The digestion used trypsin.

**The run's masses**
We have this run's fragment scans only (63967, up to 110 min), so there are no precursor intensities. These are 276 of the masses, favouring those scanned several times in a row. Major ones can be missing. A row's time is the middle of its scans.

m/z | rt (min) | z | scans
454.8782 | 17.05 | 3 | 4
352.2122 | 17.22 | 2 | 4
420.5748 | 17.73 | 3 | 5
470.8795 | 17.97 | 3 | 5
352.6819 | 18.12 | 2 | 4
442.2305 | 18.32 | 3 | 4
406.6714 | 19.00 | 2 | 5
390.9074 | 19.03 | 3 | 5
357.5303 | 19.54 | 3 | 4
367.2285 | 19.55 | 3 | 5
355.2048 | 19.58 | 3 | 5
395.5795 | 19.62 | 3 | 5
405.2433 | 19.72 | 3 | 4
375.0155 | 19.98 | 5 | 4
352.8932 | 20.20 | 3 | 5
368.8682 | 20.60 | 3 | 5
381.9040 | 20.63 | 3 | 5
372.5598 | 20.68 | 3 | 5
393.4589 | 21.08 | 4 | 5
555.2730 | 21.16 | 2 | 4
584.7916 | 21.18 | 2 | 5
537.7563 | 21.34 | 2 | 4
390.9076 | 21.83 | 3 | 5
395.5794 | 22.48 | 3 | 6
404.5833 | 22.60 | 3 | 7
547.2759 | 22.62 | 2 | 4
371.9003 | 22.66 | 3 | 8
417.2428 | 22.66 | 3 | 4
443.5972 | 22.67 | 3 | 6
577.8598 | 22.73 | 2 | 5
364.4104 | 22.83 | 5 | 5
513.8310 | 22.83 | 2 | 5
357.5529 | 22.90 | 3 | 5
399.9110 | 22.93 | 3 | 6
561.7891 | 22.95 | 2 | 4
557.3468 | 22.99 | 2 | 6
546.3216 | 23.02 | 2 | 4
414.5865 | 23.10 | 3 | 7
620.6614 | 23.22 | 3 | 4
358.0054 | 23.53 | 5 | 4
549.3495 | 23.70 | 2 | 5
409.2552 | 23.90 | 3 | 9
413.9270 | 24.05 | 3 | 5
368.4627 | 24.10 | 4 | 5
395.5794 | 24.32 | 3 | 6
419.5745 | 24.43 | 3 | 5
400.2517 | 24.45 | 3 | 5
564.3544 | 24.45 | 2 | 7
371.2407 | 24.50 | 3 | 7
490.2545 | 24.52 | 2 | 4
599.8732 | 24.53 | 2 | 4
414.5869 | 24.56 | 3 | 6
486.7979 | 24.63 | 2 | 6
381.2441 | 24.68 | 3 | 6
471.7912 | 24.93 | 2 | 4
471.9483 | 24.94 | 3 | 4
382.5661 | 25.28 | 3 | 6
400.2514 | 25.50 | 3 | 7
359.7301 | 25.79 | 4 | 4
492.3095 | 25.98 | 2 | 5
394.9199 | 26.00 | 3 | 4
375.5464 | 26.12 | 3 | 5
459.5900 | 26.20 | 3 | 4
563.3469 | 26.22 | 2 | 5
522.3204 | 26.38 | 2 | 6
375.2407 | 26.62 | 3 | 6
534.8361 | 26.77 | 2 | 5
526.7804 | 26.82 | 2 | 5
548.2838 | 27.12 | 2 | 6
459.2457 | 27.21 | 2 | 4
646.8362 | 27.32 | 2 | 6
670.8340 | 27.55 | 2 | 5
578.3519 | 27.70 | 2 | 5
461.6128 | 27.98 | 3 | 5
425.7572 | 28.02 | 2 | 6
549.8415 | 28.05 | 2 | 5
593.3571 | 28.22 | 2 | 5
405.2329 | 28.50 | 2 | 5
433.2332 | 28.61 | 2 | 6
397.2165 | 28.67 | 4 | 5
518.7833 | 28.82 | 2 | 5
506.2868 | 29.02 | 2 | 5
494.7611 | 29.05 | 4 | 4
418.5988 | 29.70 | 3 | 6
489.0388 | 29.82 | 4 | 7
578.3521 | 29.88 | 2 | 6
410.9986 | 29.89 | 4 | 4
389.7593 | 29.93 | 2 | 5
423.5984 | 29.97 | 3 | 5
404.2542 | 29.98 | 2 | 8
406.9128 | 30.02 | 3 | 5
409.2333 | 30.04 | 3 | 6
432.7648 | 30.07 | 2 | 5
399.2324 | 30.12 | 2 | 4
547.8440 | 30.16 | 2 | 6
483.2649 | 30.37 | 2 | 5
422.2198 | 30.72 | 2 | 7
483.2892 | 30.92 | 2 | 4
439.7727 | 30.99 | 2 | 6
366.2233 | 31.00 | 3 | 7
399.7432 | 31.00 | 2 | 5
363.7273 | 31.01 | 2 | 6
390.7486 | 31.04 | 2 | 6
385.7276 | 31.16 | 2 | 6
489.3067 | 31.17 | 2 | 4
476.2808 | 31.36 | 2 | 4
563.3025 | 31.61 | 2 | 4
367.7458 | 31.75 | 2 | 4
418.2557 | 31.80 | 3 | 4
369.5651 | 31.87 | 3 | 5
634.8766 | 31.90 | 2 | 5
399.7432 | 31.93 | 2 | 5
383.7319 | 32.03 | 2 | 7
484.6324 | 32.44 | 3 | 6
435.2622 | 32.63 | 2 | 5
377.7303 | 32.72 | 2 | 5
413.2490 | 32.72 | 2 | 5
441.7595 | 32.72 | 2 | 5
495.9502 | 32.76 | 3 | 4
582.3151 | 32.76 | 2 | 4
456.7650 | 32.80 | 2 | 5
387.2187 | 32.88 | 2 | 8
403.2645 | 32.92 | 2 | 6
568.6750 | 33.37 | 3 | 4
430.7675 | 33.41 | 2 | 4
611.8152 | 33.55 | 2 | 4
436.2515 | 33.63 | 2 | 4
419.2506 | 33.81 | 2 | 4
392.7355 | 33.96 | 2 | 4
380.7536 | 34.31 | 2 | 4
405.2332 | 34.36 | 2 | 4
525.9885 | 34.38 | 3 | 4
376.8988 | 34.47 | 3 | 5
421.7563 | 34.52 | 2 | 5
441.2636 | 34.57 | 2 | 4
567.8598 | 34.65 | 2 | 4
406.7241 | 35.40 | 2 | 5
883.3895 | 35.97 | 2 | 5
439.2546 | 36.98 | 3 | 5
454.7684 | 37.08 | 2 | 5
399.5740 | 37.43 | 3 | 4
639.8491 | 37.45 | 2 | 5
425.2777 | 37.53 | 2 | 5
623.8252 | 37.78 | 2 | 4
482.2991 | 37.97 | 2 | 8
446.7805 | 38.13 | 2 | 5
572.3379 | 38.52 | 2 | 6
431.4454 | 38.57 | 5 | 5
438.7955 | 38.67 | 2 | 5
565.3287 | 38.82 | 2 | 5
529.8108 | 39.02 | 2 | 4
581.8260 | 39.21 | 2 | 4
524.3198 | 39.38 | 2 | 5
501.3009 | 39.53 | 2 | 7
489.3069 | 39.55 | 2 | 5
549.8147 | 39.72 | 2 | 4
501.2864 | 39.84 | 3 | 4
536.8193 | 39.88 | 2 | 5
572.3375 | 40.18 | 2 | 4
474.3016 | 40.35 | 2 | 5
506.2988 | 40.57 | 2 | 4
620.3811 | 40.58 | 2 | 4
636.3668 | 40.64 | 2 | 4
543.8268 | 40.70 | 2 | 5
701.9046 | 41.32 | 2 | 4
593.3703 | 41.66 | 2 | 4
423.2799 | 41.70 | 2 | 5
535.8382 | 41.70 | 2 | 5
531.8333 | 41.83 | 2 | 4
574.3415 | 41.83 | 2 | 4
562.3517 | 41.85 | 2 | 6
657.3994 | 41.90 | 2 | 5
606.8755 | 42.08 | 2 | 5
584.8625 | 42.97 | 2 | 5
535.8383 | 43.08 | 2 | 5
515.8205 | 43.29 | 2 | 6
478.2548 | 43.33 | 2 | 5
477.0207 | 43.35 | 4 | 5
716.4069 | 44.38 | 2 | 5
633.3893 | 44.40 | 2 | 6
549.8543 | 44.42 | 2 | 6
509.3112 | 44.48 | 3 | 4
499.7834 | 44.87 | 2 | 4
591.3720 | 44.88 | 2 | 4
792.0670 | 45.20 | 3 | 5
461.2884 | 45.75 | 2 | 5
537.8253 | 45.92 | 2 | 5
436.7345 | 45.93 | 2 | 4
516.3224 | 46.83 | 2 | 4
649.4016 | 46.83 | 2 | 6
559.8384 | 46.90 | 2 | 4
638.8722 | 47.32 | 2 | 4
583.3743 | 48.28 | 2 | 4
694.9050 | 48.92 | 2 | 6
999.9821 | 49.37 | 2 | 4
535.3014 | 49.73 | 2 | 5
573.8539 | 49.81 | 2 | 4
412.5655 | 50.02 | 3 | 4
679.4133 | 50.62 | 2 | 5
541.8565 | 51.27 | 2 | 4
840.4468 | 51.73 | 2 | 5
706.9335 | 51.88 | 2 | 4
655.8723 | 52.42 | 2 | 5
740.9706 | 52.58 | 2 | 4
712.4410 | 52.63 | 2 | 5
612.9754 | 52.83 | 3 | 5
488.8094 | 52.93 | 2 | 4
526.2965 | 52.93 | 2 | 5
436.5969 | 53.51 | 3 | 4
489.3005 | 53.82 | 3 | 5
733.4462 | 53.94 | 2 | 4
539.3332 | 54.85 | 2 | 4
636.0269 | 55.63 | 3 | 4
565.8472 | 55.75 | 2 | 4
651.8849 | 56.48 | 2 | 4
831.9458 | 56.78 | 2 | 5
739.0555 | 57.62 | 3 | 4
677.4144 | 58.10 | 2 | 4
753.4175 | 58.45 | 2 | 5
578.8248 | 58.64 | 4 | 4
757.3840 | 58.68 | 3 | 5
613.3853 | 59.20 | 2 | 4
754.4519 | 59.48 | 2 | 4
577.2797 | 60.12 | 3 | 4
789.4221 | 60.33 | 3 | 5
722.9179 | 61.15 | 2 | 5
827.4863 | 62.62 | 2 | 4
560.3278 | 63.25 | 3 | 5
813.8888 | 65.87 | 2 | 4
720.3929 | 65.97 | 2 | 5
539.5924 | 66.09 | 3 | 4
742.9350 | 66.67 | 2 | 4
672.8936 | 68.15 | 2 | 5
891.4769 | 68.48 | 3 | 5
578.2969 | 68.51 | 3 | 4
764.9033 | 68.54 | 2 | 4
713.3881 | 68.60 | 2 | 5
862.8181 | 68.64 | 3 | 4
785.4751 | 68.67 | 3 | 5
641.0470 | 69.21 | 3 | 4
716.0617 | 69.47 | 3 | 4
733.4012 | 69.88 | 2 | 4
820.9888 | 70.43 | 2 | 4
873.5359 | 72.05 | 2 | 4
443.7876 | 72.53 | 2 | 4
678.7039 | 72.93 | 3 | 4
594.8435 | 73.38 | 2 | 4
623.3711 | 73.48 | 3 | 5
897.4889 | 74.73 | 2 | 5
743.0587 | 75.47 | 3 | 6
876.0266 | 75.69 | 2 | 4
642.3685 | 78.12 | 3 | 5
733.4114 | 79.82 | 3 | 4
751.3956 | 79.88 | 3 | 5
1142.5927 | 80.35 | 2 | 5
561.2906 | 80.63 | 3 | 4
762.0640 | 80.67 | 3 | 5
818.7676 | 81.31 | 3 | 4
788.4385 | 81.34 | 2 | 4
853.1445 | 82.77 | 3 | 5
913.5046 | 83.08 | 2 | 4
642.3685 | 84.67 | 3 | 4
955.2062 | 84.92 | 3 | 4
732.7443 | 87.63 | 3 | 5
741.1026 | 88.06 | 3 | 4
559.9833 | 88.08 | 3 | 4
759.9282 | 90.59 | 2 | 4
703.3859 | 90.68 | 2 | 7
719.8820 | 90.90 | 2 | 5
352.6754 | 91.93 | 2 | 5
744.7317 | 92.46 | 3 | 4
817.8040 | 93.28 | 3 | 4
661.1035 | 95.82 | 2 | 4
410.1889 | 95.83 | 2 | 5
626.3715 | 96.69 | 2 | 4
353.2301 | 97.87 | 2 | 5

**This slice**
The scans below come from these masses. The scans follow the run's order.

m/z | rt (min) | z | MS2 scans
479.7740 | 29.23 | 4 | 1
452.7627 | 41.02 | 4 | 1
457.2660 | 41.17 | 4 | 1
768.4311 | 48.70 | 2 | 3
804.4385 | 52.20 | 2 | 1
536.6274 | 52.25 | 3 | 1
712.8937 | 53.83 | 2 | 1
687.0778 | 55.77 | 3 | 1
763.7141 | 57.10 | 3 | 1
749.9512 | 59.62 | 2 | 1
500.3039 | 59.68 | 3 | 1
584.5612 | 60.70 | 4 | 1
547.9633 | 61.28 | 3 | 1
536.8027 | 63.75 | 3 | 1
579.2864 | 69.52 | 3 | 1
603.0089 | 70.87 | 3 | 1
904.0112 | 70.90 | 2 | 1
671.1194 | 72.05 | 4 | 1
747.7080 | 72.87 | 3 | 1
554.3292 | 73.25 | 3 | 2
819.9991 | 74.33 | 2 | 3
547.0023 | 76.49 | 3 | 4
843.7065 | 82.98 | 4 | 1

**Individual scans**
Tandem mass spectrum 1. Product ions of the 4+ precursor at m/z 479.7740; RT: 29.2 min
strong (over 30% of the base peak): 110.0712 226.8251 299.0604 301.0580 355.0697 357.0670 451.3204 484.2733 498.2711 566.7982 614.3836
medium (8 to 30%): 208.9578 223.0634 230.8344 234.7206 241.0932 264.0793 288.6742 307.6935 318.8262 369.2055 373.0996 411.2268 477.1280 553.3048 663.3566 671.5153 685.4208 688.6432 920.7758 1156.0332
Ion assignments: 451.3204: y1; 614.3836: y2; 307.6935: y2 2+; 685.4208: y3; 288.6742: b2 2+; 498.2711: b6 2+; 566.7982: b7 2+; 411.2268: b8 3+; 110.0712: immonium H
Best hit: (tmtpro)-RDPQGHHVAYK(tmtpro)
Confidence in the match: 0.99

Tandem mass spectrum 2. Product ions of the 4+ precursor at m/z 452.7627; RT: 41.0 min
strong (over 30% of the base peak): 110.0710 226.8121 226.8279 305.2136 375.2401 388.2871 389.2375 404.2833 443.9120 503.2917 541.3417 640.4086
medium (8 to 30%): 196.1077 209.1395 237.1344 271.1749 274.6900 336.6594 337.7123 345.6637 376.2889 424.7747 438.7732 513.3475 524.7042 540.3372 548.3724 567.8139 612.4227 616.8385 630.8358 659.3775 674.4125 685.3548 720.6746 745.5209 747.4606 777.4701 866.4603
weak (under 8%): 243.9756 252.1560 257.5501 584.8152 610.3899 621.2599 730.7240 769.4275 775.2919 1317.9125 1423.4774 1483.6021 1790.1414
Ion assignments: 548.3724: y2; 274.6900: y2 2+; 674.4125: y4; 337.7123: y4 2+; 584.8152: y8 2+; 404.2833: b1; 541.3417: b2; 271.1749: b2 2+; 640.4086: b3; 777.4701: b4; 389.2375: b4 2+; 438.7732: b5 2+; 503.2917: b6 2+; 567.8139: b7 2+; 630.8358: b9 2+; 376.2889: a1; 513.3475: a2; 612.4227: a3; 209.1395: internal-HV-CO; 237.1344: internal-HV; 110.0710: immonium H; 305.2136: cleaved tag
Best hit: (tmtpro)-VHVHVEEGS(-h2o)PK(tmtpro)
Confidence in the match: 0.90

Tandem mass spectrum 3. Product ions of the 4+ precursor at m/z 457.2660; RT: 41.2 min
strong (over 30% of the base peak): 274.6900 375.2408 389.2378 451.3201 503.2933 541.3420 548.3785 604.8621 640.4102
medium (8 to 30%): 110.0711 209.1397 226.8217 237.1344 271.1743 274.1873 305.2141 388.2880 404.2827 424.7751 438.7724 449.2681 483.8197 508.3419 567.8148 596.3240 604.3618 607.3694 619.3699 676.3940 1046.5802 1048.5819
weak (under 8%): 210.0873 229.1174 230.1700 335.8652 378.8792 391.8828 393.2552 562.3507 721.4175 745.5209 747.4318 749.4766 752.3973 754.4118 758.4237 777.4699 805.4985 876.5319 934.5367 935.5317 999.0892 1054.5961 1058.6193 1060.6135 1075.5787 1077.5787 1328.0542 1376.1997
Compared with scan 2, this peptide measures about 18.01 Da heavier. Recurring here: scan 2's b3, b4, b4 2+, b5 2+, b6 2+, b7 2+, y2 and y2 2+.
Ion assignments: 451.3201: y1; 548.3785: y2; 274.6900: y2 2+; 404.2827: b1; 541.3420: b2; 271.1743: b2 2+; 640.4102: b3; 777.4699: b4; 389.2378: b4 2+; 876.5319: b5; 438.7724: b5 2+; 503.2933: b6 2+; 335.8652: b6 3+; 567.8148: b7 2+; 378.8792: b7 3+; 596.3240: b8 2+; 749.4766: a4; 209.1397: internal-HV-CO; 229.1174: internal-VE; 237.1344: internal-HV; 110.0711: immonium H; 305.2141: cleaved tag
Best hit: (tmtpro)-VHVHVEEGSPK(tmtpro)
Confidence in the match: 0.99

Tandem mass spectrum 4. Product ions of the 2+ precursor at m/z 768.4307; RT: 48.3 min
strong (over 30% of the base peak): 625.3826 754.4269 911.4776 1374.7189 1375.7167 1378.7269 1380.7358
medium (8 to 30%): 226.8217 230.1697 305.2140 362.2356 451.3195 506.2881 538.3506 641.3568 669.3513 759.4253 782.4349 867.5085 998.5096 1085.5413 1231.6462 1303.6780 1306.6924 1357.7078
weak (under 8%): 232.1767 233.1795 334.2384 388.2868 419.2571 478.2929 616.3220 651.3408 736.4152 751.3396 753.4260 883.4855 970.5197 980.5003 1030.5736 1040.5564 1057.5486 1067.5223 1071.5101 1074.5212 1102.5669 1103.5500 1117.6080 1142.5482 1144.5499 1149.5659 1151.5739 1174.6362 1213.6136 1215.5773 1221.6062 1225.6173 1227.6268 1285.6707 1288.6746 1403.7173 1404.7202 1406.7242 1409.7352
Ion assignments: 451.3195: y1; 538.3506: y2; 625.3826: y3; 754.4269: y4; 867.5085: y5; 1030.5736: y6; 1117.6080: y7; 362.2356: b1; 419.2571: b2; 506.2881: b3; 669.3513: b4; 782.4349: b5; 911.4776: b6; 998.5096: b7; 1085.5413: b8; 736.4152: y4-H2O; 651.3408: b4-H2O; 980.5003: b7-H2O; 1067.5223: b8-H2O; 334.2384: a1; 478.2929: a3; 641.3568: a4; 883.4855: a6; 970.5197: a7; 1057.5486: a8; 759.4253: precursor-H2O 2+; 305.2140: cleaved tag
Best hit: (tmtpro)-GGSYLESSK(tmtpro)
Confidence in the match: 0.99

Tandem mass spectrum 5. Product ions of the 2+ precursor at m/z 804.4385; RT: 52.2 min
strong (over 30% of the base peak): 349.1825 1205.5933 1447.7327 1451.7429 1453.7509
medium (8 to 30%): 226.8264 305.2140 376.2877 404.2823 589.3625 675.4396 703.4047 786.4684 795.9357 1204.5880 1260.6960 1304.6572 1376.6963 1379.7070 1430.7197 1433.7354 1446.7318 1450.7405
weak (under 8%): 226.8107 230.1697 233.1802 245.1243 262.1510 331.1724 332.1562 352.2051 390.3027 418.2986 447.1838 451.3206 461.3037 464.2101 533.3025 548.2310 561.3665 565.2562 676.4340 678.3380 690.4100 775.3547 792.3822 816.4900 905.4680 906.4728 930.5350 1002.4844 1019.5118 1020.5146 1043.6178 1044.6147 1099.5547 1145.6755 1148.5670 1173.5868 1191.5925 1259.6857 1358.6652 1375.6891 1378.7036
Ion assignments: 262.1510: y2; 349.1825: y3; 464.2101: y4; 565.2562: y5; 678.3380: y6; 792.3822: y7; 905.4680: y8; 1019.5118: y9; 1204.5880: y11; 404.2823: b1; 461.3037: b2; 589.3625: b3; 703.4047: b4; 816.4900: b5; 930.5350: b6; 1043.6178: b7; 1259.6857: b9; 245.1243: y2-NH3; 331.1724: y3-H2O; 332.1562: y3-NH3; 447.1838: y4-NH3; 548.2310: y5-NH3; 775.3547: y7-NH3; 1002.4844: y9-NH3; 376.2877: a1; 561.3665: a3; 305.2140: cleaved tag
Best hit: (tmtpro)-VGQNLNLTDSSR
Confidence in the match: 0.99

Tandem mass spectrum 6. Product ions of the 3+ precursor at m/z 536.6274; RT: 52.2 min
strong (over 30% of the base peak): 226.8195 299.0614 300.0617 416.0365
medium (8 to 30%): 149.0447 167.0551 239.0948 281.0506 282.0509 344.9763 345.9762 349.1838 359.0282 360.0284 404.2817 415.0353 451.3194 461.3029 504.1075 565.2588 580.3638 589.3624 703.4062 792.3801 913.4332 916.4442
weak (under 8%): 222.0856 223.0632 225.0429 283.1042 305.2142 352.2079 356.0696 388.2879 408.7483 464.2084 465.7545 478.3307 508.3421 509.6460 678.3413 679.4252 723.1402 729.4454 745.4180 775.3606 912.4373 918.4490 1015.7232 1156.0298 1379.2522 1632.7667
Same neutral mass as scan 5, in a different charge state and at about the same time. The peaks in common include that scan's b2, b3, b4, y3, y4, y5, y6 and y7.
Ion assignments: 349.1838: y3; 464.2084: y4; 565.2588: y5; 678.3413: y6; 792.3801: y7; 404.2817: b1; 461.3029: b2; 589.3624: b3; 703.4062: b4; 775.3606: y7-NH3; 305.2142: cleaved tag
Best hit: (tmtpro)-VGQNLNLTDSSR
Confidence in the match: 0.99

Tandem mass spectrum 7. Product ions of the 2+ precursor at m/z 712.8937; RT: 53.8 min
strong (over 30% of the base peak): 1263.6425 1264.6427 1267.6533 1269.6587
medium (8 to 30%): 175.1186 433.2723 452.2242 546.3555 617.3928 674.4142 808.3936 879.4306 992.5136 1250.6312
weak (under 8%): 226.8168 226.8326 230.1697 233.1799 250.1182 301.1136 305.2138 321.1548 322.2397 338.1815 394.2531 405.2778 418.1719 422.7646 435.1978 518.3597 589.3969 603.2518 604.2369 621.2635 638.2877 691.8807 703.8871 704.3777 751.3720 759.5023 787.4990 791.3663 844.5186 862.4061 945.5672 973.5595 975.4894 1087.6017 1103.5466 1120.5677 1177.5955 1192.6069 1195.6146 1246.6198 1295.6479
Ion assignments: 175.1186: y1; 338.1815: y2; 452.2242: y3; 638.2877: y5; 751.3720: y6; 808.3936: y7; 879.4306: y8; 992.5136: y9; 433.2723: b1; 546.3555: b2; 617.3928: b3; 674.4142: b4; 787.4990: b5; 844.5186: b6; 973.5595: b7; 1087.6017: b8; 321.1548: y2-NH3; 435.1978: y3-NH3; 621.2635: y5-NH3; 791.3663: y7-NH3; 862.4061: y8-NH3; 975.4894: y9-NH3; 405.2778: a1; 518.3597: a2; 589.3969: a3; 759.5023: a5; 945.5672: a7; 703.8871: precursor-H2O 2+; 704.3777: precursor-NH3 2+; 301.1136: internal-GEN; 305.2138: cleaved tag
Best hit: (tmtpro)-QLAGIGENYR
Confidence in the match: 0.99

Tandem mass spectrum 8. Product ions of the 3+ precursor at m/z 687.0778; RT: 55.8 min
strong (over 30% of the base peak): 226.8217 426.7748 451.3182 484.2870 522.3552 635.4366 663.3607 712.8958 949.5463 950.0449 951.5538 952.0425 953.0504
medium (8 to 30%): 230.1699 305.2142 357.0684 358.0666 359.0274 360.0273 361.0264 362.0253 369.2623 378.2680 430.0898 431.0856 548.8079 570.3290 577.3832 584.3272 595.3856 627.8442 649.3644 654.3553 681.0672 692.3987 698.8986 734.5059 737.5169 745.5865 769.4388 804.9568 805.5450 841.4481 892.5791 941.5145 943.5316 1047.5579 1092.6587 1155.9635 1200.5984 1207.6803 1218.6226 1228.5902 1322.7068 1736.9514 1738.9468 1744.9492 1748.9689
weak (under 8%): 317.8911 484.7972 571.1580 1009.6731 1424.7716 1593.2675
Ion assignments: 451.3182: y1; 522.3552: y2; 635.4366: y3; 734.5059: y4; 805.5450: y5; 892.5791: y6; 1092.6587: y8; 1207.6803: y9; 1322.7068: y10; 737.5169: b1; 369.2623: b1 2+; 426.7748: b2 2+; 484.2870: b3 2+; 548.8079: b4 2+; 584.3272: b5 2+; 627.8442: b6 2+; 663.3607: b7 2+; 1424.7716: b8; 712.8958: b8 2+; 769.4388: b9 2+; 804.9568: b10 2+; 654.3553: b7-H2O 2+; 681.0672: precursor-H2O 3+; 305.2142: cleaved tag
Best hit: (tmtpro)-K(tmtpro)N(deam)DEASAVLAK(tmtpro)
Confidence in the match: 0.99

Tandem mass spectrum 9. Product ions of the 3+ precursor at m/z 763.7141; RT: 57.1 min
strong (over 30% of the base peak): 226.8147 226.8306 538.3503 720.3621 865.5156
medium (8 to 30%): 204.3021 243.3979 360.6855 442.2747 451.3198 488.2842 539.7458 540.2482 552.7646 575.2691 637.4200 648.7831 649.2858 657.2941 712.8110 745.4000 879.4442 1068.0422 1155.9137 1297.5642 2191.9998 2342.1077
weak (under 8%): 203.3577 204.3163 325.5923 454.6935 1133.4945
Ion assignments: 451.3198: y1; 538.3503: y2; 637.4200: y3; 865.5156: y5; 442.2747: b1; 720.3621: b3; 360.6855: b3 2+; 539.7458: b6 2+; 575.2691: b7 2+; 648.7831: b8 2+; 712.8110: b9 2+; 488.2842: y6-H2O 2+; 540.2482: b6 2+ 13C
Best hit: (tmtpro)-HYDWN(deam)GAM(ox)QPMVSK(tmtpro)
Confidence in the match: 0.95

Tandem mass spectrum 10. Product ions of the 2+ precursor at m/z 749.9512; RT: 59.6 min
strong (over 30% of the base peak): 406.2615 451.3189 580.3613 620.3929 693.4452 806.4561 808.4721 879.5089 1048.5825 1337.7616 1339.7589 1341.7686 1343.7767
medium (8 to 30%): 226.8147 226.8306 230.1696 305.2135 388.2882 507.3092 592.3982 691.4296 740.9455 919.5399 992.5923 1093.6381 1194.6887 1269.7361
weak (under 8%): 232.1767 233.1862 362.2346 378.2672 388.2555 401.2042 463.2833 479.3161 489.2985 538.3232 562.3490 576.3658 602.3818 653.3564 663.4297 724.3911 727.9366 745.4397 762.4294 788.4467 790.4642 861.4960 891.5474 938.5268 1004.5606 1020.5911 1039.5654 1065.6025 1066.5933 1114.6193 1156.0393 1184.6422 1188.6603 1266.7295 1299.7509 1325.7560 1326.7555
Ion assignments: 451.3189: y1; 580.3613: y2; 693.4452: y3; 808.4721: y4; 879.5089: y5; 992.5923: y6; 1093.6381: y7; 406.2615: b1; 507.3092: b2; 620.3929: b3; 691.4296: b4; 806.4561: b5; 919.5399: b6; 1048.5825: b7; 562.3490: y2-H2O; 790.4642: y4-H2O; 861.4960: y5-H2O; 538.3232: y7-H2O 2+; 489.2985: b2-H2O; 602.3818: b3-H2O; 788.4467: b5-H2O; 378.2672: a1; 479.3161: a2; 592.3982: a3; 891.5474: a6; 1020.5911: a7; 740.9455: precursor-H2O 2+; 401.2042: internal-TIAD; 305.2135: cleaved tag
Best hit: (tmtpro)-TTIADIEK(tmtpro)
Confidence in the match: 0.99

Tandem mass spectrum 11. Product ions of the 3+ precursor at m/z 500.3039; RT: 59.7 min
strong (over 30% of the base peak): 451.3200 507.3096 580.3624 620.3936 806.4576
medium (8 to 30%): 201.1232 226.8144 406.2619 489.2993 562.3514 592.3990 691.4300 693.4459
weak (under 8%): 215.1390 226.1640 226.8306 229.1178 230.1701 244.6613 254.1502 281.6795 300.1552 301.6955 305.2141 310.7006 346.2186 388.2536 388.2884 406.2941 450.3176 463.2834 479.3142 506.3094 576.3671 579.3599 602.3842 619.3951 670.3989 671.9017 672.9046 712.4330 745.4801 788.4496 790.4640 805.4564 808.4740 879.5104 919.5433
The same neutral mass as scan 10, in a different charge state and at about the same time. The peaks in common include that scan's b4, b5, b6, y1, y2, y3, y4 and y5.
Ion assignments: 451.3200: y1; 226.1640: y1 2+; 580.3624: y2; 693.4459: y3; 808.4740: y4; 879.5104: y5; 406.2619: b1; 507.3096: b2; 620.3936: b3; 691.4300: b4; 806.4576: b5; 919.5433: b6; 562.3514: y2-H2O; 281.6795: y2-H2O 2+; 790.4640: y4-H2O; 489.2993: b2-H2O; 602.3842: b3-H2O; 788.4496: b5-H2O; 479.3142: a2; 592.3990: a3; 201.1232: internal-DI-CO; 215.1390: internal-TI; 229.1178: internal-DI; 300.1552: internal-IAD; 305.2141: cleaved tag
Best hit: (tmtpro)-TTIADIEK(tmtpro)
Confidence in the match: 0.99

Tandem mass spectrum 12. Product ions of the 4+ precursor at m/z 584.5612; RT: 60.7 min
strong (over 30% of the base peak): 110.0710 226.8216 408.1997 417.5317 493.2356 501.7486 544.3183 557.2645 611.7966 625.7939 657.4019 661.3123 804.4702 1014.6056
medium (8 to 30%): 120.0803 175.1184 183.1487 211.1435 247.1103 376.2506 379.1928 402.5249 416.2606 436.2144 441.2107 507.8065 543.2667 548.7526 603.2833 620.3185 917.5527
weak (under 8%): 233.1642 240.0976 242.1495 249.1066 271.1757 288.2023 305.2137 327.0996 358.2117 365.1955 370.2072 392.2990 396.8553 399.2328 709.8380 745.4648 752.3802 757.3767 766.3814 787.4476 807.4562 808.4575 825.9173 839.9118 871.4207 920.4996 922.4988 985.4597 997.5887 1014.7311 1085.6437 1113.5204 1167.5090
Ion assignments: 175.1184: y1; 288.2023: y2; 416.2606: y3; 544.3183: y4; 657.4019: y5; 804.4702: y6; 917.5527: y7; 1014.6056: y8; 507.8065: y8 2+; 1085.6437: y9; 376.2506: b1; 620.3185: b3; 757.3767: b4; 379.1928: b4 2+; 871.4207: b5; 436.2144: b5 2+; 985.4597: b6; 493.2356: b6 2+; 1113.5204: b7; 557.2645: b7 2+; 625.7939: b8 2+; 417.5317: b8 3+; 661.3123: b9 2+; 441.2107: b9 3+; 709.8380: b10 2+; 766.3814: b11 2+; 839.9118: b12 2+; 271.1757: y2-NH3; 399.2328: y3-NH3; 787.4476: y6-NH3; 997.5887: y8-NH3; 548.7526: b7-NH3 2+; 183.1487: internal-PL-CO; 211.1435: internal-PL; 242.1495: internal-LQ; 358.2117: internal-PLF; 370.2072: internal-LQQ; 110.0710: immonium H; 120.0803: immonium F; 305.2137: cleaved tag
Best hit: (tmtpro)-AEDHNNQHAPLFLQQLR
Confidence in the match: 0.99

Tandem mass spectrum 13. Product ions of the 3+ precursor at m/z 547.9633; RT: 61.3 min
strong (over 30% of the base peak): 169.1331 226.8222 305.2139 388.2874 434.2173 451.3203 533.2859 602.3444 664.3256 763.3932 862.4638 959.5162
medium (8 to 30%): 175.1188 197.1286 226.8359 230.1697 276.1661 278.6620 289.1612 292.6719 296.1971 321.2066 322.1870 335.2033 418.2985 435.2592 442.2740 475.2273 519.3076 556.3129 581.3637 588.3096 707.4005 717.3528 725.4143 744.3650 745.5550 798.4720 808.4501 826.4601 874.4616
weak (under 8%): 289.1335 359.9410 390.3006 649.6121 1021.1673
Ion assignments: 175.1188: y1; 289.1612: y2; 475.2273: y4; 588.3096: y5; 717.3528: y6; 418.2985: b1; 581.3637: b2; 725.4143: b4; 826.4601: b5; 707.4005: b4-H2O; 808.4501: b5-H2O; 390.3006: a1; 798.4720: a5; 305.2139: cleaved tag
Best hit: (tmtpro)-LYGSTVELADNR
Confidence in the match: 0.99

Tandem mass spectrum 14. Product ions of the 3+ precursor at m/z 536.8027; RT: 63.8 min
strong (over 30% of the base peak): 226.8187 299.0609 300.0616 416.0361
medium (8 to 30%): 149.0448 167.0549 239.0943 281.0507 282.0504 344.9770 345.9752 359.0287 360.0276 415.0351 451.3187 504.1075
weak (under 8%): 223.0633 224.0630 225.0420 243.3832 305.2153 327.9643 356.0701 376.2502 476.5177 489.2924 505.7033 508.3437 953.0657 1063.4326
Ion assignments: none
Best hit: none found

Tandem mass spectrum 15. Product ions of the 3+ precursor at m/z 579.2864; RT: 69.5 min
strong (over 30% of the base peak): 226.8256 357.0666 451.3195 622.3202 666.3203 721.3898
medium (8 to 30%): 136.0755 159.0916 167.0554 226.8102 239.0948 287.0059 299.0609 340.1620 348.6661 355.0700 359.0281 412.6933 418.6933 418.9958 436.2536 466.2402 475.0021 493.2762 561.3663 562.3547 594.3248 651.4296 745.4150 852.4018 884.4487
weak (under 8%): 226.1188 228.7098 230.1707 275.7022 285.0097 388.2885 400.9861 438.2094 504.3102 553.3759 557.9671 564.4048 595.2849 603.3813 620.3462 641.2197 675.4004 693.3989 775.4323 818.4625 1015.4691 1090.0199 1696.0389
Ion assignments: 466.2402: y3; 595.2849: y4; 666.3203: y5; 852.4018: y6; 1015.4691: y7; 436.2536: b1; 493.2762: b2; 622.3202: b3; 721.3898: b4; 884.4487: b5; 594.3248: a3; 136.0755: immonium Y; 159.0916: immonium W
Best hit: (tmtpro)-MGEVYWAEYQR
Confidence in the match: 0.99

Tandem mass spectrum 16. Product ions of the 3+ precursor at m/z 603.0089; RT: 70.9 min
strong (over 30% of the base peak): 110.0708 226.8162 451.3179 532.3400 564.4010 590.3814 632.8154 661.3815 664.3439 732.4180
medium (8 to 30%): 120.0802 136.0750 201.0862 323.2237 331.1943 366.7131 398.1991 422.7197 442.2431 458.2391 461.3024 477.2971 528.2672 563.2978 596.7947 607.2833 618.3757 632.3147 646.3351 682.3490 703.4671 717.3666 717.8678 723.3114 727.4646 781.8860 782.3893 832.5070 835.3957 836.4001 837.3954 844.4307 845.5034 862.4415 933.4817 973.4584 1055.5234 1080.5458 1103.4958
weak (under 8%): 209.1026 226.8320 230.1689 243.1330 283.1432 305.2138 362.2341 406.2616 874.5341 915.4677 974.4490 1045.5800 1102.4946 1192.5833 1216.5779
Ion assignments: 451.3179: y1; 564.4010: y2; 727.4646: y3; 874.5341: y4; 563.2978: b2; 664.3439: b3; 862.4415: b5; 933.4817: b6; 1080.5458: b7; 646.3351: b3-H2O; 844.4307: b5-H2O; 915.4677: b6-H2O; 406.2616: a1; 120.0802: immonium F; 136.0750: immonium Y; 305.2138: cleaved tag
Best hit: (tmtpro)-Q(deam)ETPTAFYIK(tmtpro)
Confidence in the match: 0.98

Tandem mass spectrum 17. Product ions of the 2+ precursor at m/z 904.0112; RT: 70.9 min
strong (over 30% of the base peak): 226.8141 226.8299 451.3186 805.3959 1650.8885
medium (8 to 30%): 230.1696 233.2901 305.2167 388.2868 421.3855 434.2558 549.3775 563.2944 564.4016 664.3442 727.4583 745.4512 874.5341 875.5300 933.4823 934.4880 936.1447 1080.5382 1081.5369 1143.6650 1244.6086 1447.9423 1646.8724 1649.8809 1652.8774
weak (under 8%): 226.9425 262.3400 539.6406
Same neutral mass as scan 16, at another charge and at about the same time. Recurring here: that scan's b2, b3, b6, b7, y1, y2, y3 and y4.
Ion assignments: 451.3186: y1; 564.4016: y2; 727.4583: y3; 874.5341: y4; 1143.6650: y7; 434.2558: b1; 563.2944: b2; 664.3442: b3; 933.4823: b6; 1080.5382: b7; 875.5300: y4 13C; 934.4880: b6 13C; 1081.5369: b7 13C
Best hit: (tmtpro)-Q(deam)ETPTAFYIK(tmtpro)
Confidence in the match: 0.99

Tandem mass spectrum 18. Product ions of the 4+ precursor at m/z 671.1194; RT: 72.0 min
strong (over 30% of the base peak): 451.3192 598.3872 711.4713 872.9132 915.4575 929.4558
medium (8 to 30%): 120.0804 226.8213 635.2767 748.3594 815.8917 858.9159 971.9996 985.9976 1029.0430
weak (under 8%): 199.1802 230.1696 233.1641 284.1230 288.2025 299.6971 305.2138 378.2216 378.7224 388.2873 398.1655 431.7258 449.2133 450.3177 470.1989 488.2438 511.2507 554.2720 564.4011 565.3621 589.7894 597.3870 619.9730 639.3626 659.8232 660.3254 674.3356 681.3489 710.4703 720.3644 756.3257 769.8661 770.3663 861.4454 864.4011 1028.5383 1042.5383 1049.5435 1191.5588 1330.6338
Ion assignments: 451.3192: y1; 598.3872: y2; 299.6971: y2 2+; 711.4713: y3; 449.2133: b3; 635.2767: b5; 748.3594: b6; 861.4454: b7; 1191.5588: b10; 674.3356: b11 2+; 815.8917: b14 2+; 872.9132: b15 2+; 929.4558: b16 2+; 619.9730: b16 3+; 985.9976: b17 2+; 1042.5383: b18 2+; 1330.6338: b11-NH3; 864.4011: b15-NH3 2+; 720.3644: a6; 284.1230: internal-PGE; 398.1655: internal-PGEN; 511.2507: internal-PGENI; 120.0804: immonium F; 305.2138: cleaved tag
Best hit: RYEGEIIQSDRPGENILLFK(tmtpro)
Confidence in the match: 0.99

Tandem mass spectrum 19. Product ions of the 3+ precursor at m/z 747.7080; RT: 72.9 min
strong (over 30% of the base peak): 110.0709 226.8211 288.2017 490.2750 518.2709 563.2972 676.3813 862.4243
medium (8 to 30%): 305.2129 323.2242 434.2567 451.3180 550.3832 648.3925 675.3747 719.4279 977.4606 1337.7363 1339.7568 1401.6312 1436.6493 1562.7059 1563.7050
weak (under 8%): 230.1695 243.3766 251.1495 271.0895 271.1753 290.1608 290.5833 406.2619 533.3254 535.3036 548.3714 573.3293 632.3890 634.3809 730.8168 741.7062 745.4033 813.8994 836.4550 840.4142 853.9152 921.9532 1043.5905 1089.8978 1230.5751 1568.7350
Ion assignments: none
Best hit: not identified

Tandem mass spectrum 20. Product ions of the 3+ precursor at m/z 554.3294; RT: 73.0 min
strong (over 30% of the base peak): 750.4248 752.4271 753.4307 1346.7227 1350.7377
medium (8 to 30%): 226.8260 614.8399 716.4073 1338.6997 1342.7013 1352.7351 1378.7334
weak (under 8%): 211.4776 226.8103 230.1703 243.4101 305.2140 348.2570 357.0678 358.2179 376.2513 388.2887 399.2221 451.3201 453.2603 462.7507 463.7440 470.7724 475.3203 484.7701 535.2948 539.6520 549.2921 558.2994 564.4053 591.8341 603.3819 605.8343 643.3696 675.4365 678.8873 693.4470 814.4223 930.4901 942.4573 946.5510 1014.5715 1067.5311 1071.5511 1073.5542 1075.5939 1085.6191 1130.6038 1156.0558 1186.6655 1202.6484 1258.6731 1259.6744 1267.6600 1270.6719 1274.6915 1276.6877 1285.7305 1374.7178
Ion assignments: 451.3201: y1; 564.4053: y2; 693.4470: y3; 1014.5715: y6; 1085.6191: y7; 1186.6655: y8; 1285.7305: y9; 643.3696: y9 2+; 376.2513: b1; 475.3203: b2; 675.4365: y3-H2O; 348.2570: a1; 305.2140: cleaved tag
Best hit: (tmtpro)-AVTAAVEELK(tmtpro) plus a sodium ion in place of a proton (+21.982 Da), site not determined
Confidence in the match: 0.40

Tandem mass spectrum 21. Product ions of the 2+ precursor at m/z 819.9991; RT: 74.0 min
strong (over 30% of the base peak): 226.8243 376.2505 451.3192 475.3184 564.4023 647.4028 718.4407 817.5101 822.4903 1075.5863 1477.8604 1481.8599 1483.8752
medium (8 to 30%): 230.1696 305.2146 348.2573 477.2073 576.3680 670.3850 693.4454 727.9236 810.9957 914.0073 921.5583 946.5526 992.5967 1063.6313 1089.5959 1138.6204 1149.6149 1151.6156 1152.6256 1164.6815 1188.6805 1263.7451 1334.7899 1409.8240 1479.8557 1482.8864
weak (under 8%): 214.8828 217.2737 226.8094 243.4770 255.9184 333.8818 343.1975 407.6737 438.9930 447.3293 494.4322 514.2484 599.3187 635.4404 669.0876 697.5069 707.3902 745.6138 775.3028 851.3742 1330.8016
Ion assignments: 451.3192: y1; 564.4023: y2; 693.4454: y3; 822.4903: y4; 921.5583: y5; 992.5967: y6; 1063.6313: y7; 1164.6815: y8; 1263.7451: y9; 376.2505: b1; 475.3184: b2; 576.3680: b3; 647.4028: b4; 718.4407: b5; 817.5101: b6; 946.5526: b7; 1075.5863: b8; 1188.6805: b9; 348.2573: a1; 447.3293: a2; 810.9957: precursor-H2O 2+; 343.1975: internal-VTAA; 305.2146: cleaved tag
Best hit: (tmtpro)-AVTAAVEELK(tmtpro)
Confidence in the match: 0.99

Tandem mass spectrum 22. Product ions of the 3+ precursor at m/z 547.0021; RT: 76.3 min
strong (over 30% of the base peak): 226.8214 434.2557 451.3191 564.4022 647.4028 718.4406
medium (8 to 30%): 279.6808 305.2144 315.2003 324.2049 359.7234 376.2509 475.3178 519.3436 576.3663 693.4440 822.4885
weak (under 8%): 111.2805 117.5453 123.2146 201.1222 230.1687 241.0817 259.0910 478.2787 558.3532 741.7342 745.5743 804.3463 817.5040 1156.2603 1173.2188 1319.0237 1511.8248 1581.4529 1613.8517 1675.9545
The same neutral mass as scan 21, in a different charge state, but 2 min later. Shared peaks include that scan's b3, b4, b5, b6, y1, y2, y3 and y4.
Ion assignments: 451.3191: y1; 564.4022: y2; 693.4440: y3; 822.4885: y4; 376.2509: b1; 475.3178: b2; 576.3663: b3; 647.4028: b4; 718.4406: b5; 817.5040: b6; 558.3532: b3-H2O; 201.1222: internal-VT; 241.0817: internal-EE-H2O; 259.0910: internal-EE; 305.2144: cleaved tag
Best hit: (tmtpro)-AVTAAVEELK(tmtpro)
Confidence in the match: 0.99

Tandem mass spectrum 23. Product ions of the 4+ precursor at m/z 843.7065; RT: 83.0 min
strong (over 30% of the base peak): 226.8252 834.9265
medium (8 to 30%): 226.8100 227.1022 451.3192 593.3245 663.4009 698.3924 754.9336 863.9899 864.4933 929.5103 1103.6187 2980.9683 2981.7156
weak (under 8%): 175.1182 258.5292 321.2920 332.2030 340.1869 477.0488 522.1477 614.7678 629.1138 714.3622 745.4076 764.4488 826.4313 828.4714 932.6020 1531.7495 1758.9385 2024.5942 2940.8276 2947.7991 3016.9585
Ion assignments: 451.3192: y1; 663.4009: y3; 332.2030: y3 2+; 764.4488: y4; 1103.6187: y7; 593.3245: b5 2+; 698.3924: b7 2+; 754.9336: b8 2+; 828.4714: b9 2+; 863.9899: b10 2+; 929.5103: b11 2+; 340.1869: internal-PEI; 864.4933: b10 2+ 13C
Best hit: (tmtpro)-DM(ox)AK(tmtpro)DPIIFAMANPEPEITPDK(tmtpro)
Confidence in the match: 0.90

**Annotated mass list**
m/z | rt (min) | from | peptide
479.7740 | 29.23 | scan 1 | (tmtpro)-RDPQGHHVAYK(tmtpro)
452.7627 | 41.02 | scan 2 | (tmtpro)-VHVHVEEGS(-h2o)PK(tmtpro)
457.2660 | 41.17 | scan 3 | (tmtpro)-VHVHVEEGSPK(tmtpro)
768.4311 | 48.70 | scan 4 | (tmtpro)-GGSYLESSK(tmtpro)
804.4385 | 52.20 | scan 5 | (tmtpro)-VGQNLNLTDSSR
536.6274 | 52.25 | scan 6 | (tmtpro)-VGQNLNLTDSSR
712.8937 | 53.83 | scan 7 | (tmtpro)-QLAGIGENYR
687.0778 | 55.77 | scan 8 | (tmtpro)-K(tmtpro)N(deam)DEASAVLAK(tmtpro)
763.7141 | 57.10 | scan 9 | (tmtpro)-HYDWN(deam)GAM(ox)QPMVSK(tmtpro)
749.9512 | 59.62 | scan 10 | (tmtpro)-TTIADIEK(tmtpro)
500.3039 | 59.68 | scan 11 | (tmtpro)-TTIADIEK(tmtpro)
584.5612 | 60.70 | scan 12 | (tmtpro)-AEDHNNQHAPLFLQQLR
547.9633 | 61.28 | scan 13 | (tmtpro)-LYGSTVELADNR
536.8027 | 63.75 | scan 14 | unassigned
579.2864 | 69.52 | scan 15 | (tmtpro)-MGEVYWAEYQR
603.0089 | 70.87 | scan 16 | (tmtpro)-Q(deam)ETPTAFYIK(tmtpro)
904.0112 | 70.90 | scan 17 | (tmtpro)-Q(deam)ETPTAFYIK(tmtpro)
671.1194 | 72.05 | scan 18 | RYEGEIIQSDRPGENILLFK(tmtpro)
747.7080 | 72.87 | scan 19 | unassigned
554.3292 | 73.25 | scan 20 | (tmtpro)-AVTAAVEELK(tmtpro) plus a sodium ion in place of a proton (+21.982 Da), site not determined (only a guess)
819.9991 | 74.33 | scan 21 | (tmtpro)-AVTAAVEELK(tmtpro)
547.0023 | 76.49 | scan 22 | (tmtpro)-AVTAAVEELK(tmtpro)
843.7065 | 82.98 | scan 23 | (tmtpro)-DM(ox)AK(tmtpro)DPIIFAMANPEPEITPDK(tmtpro)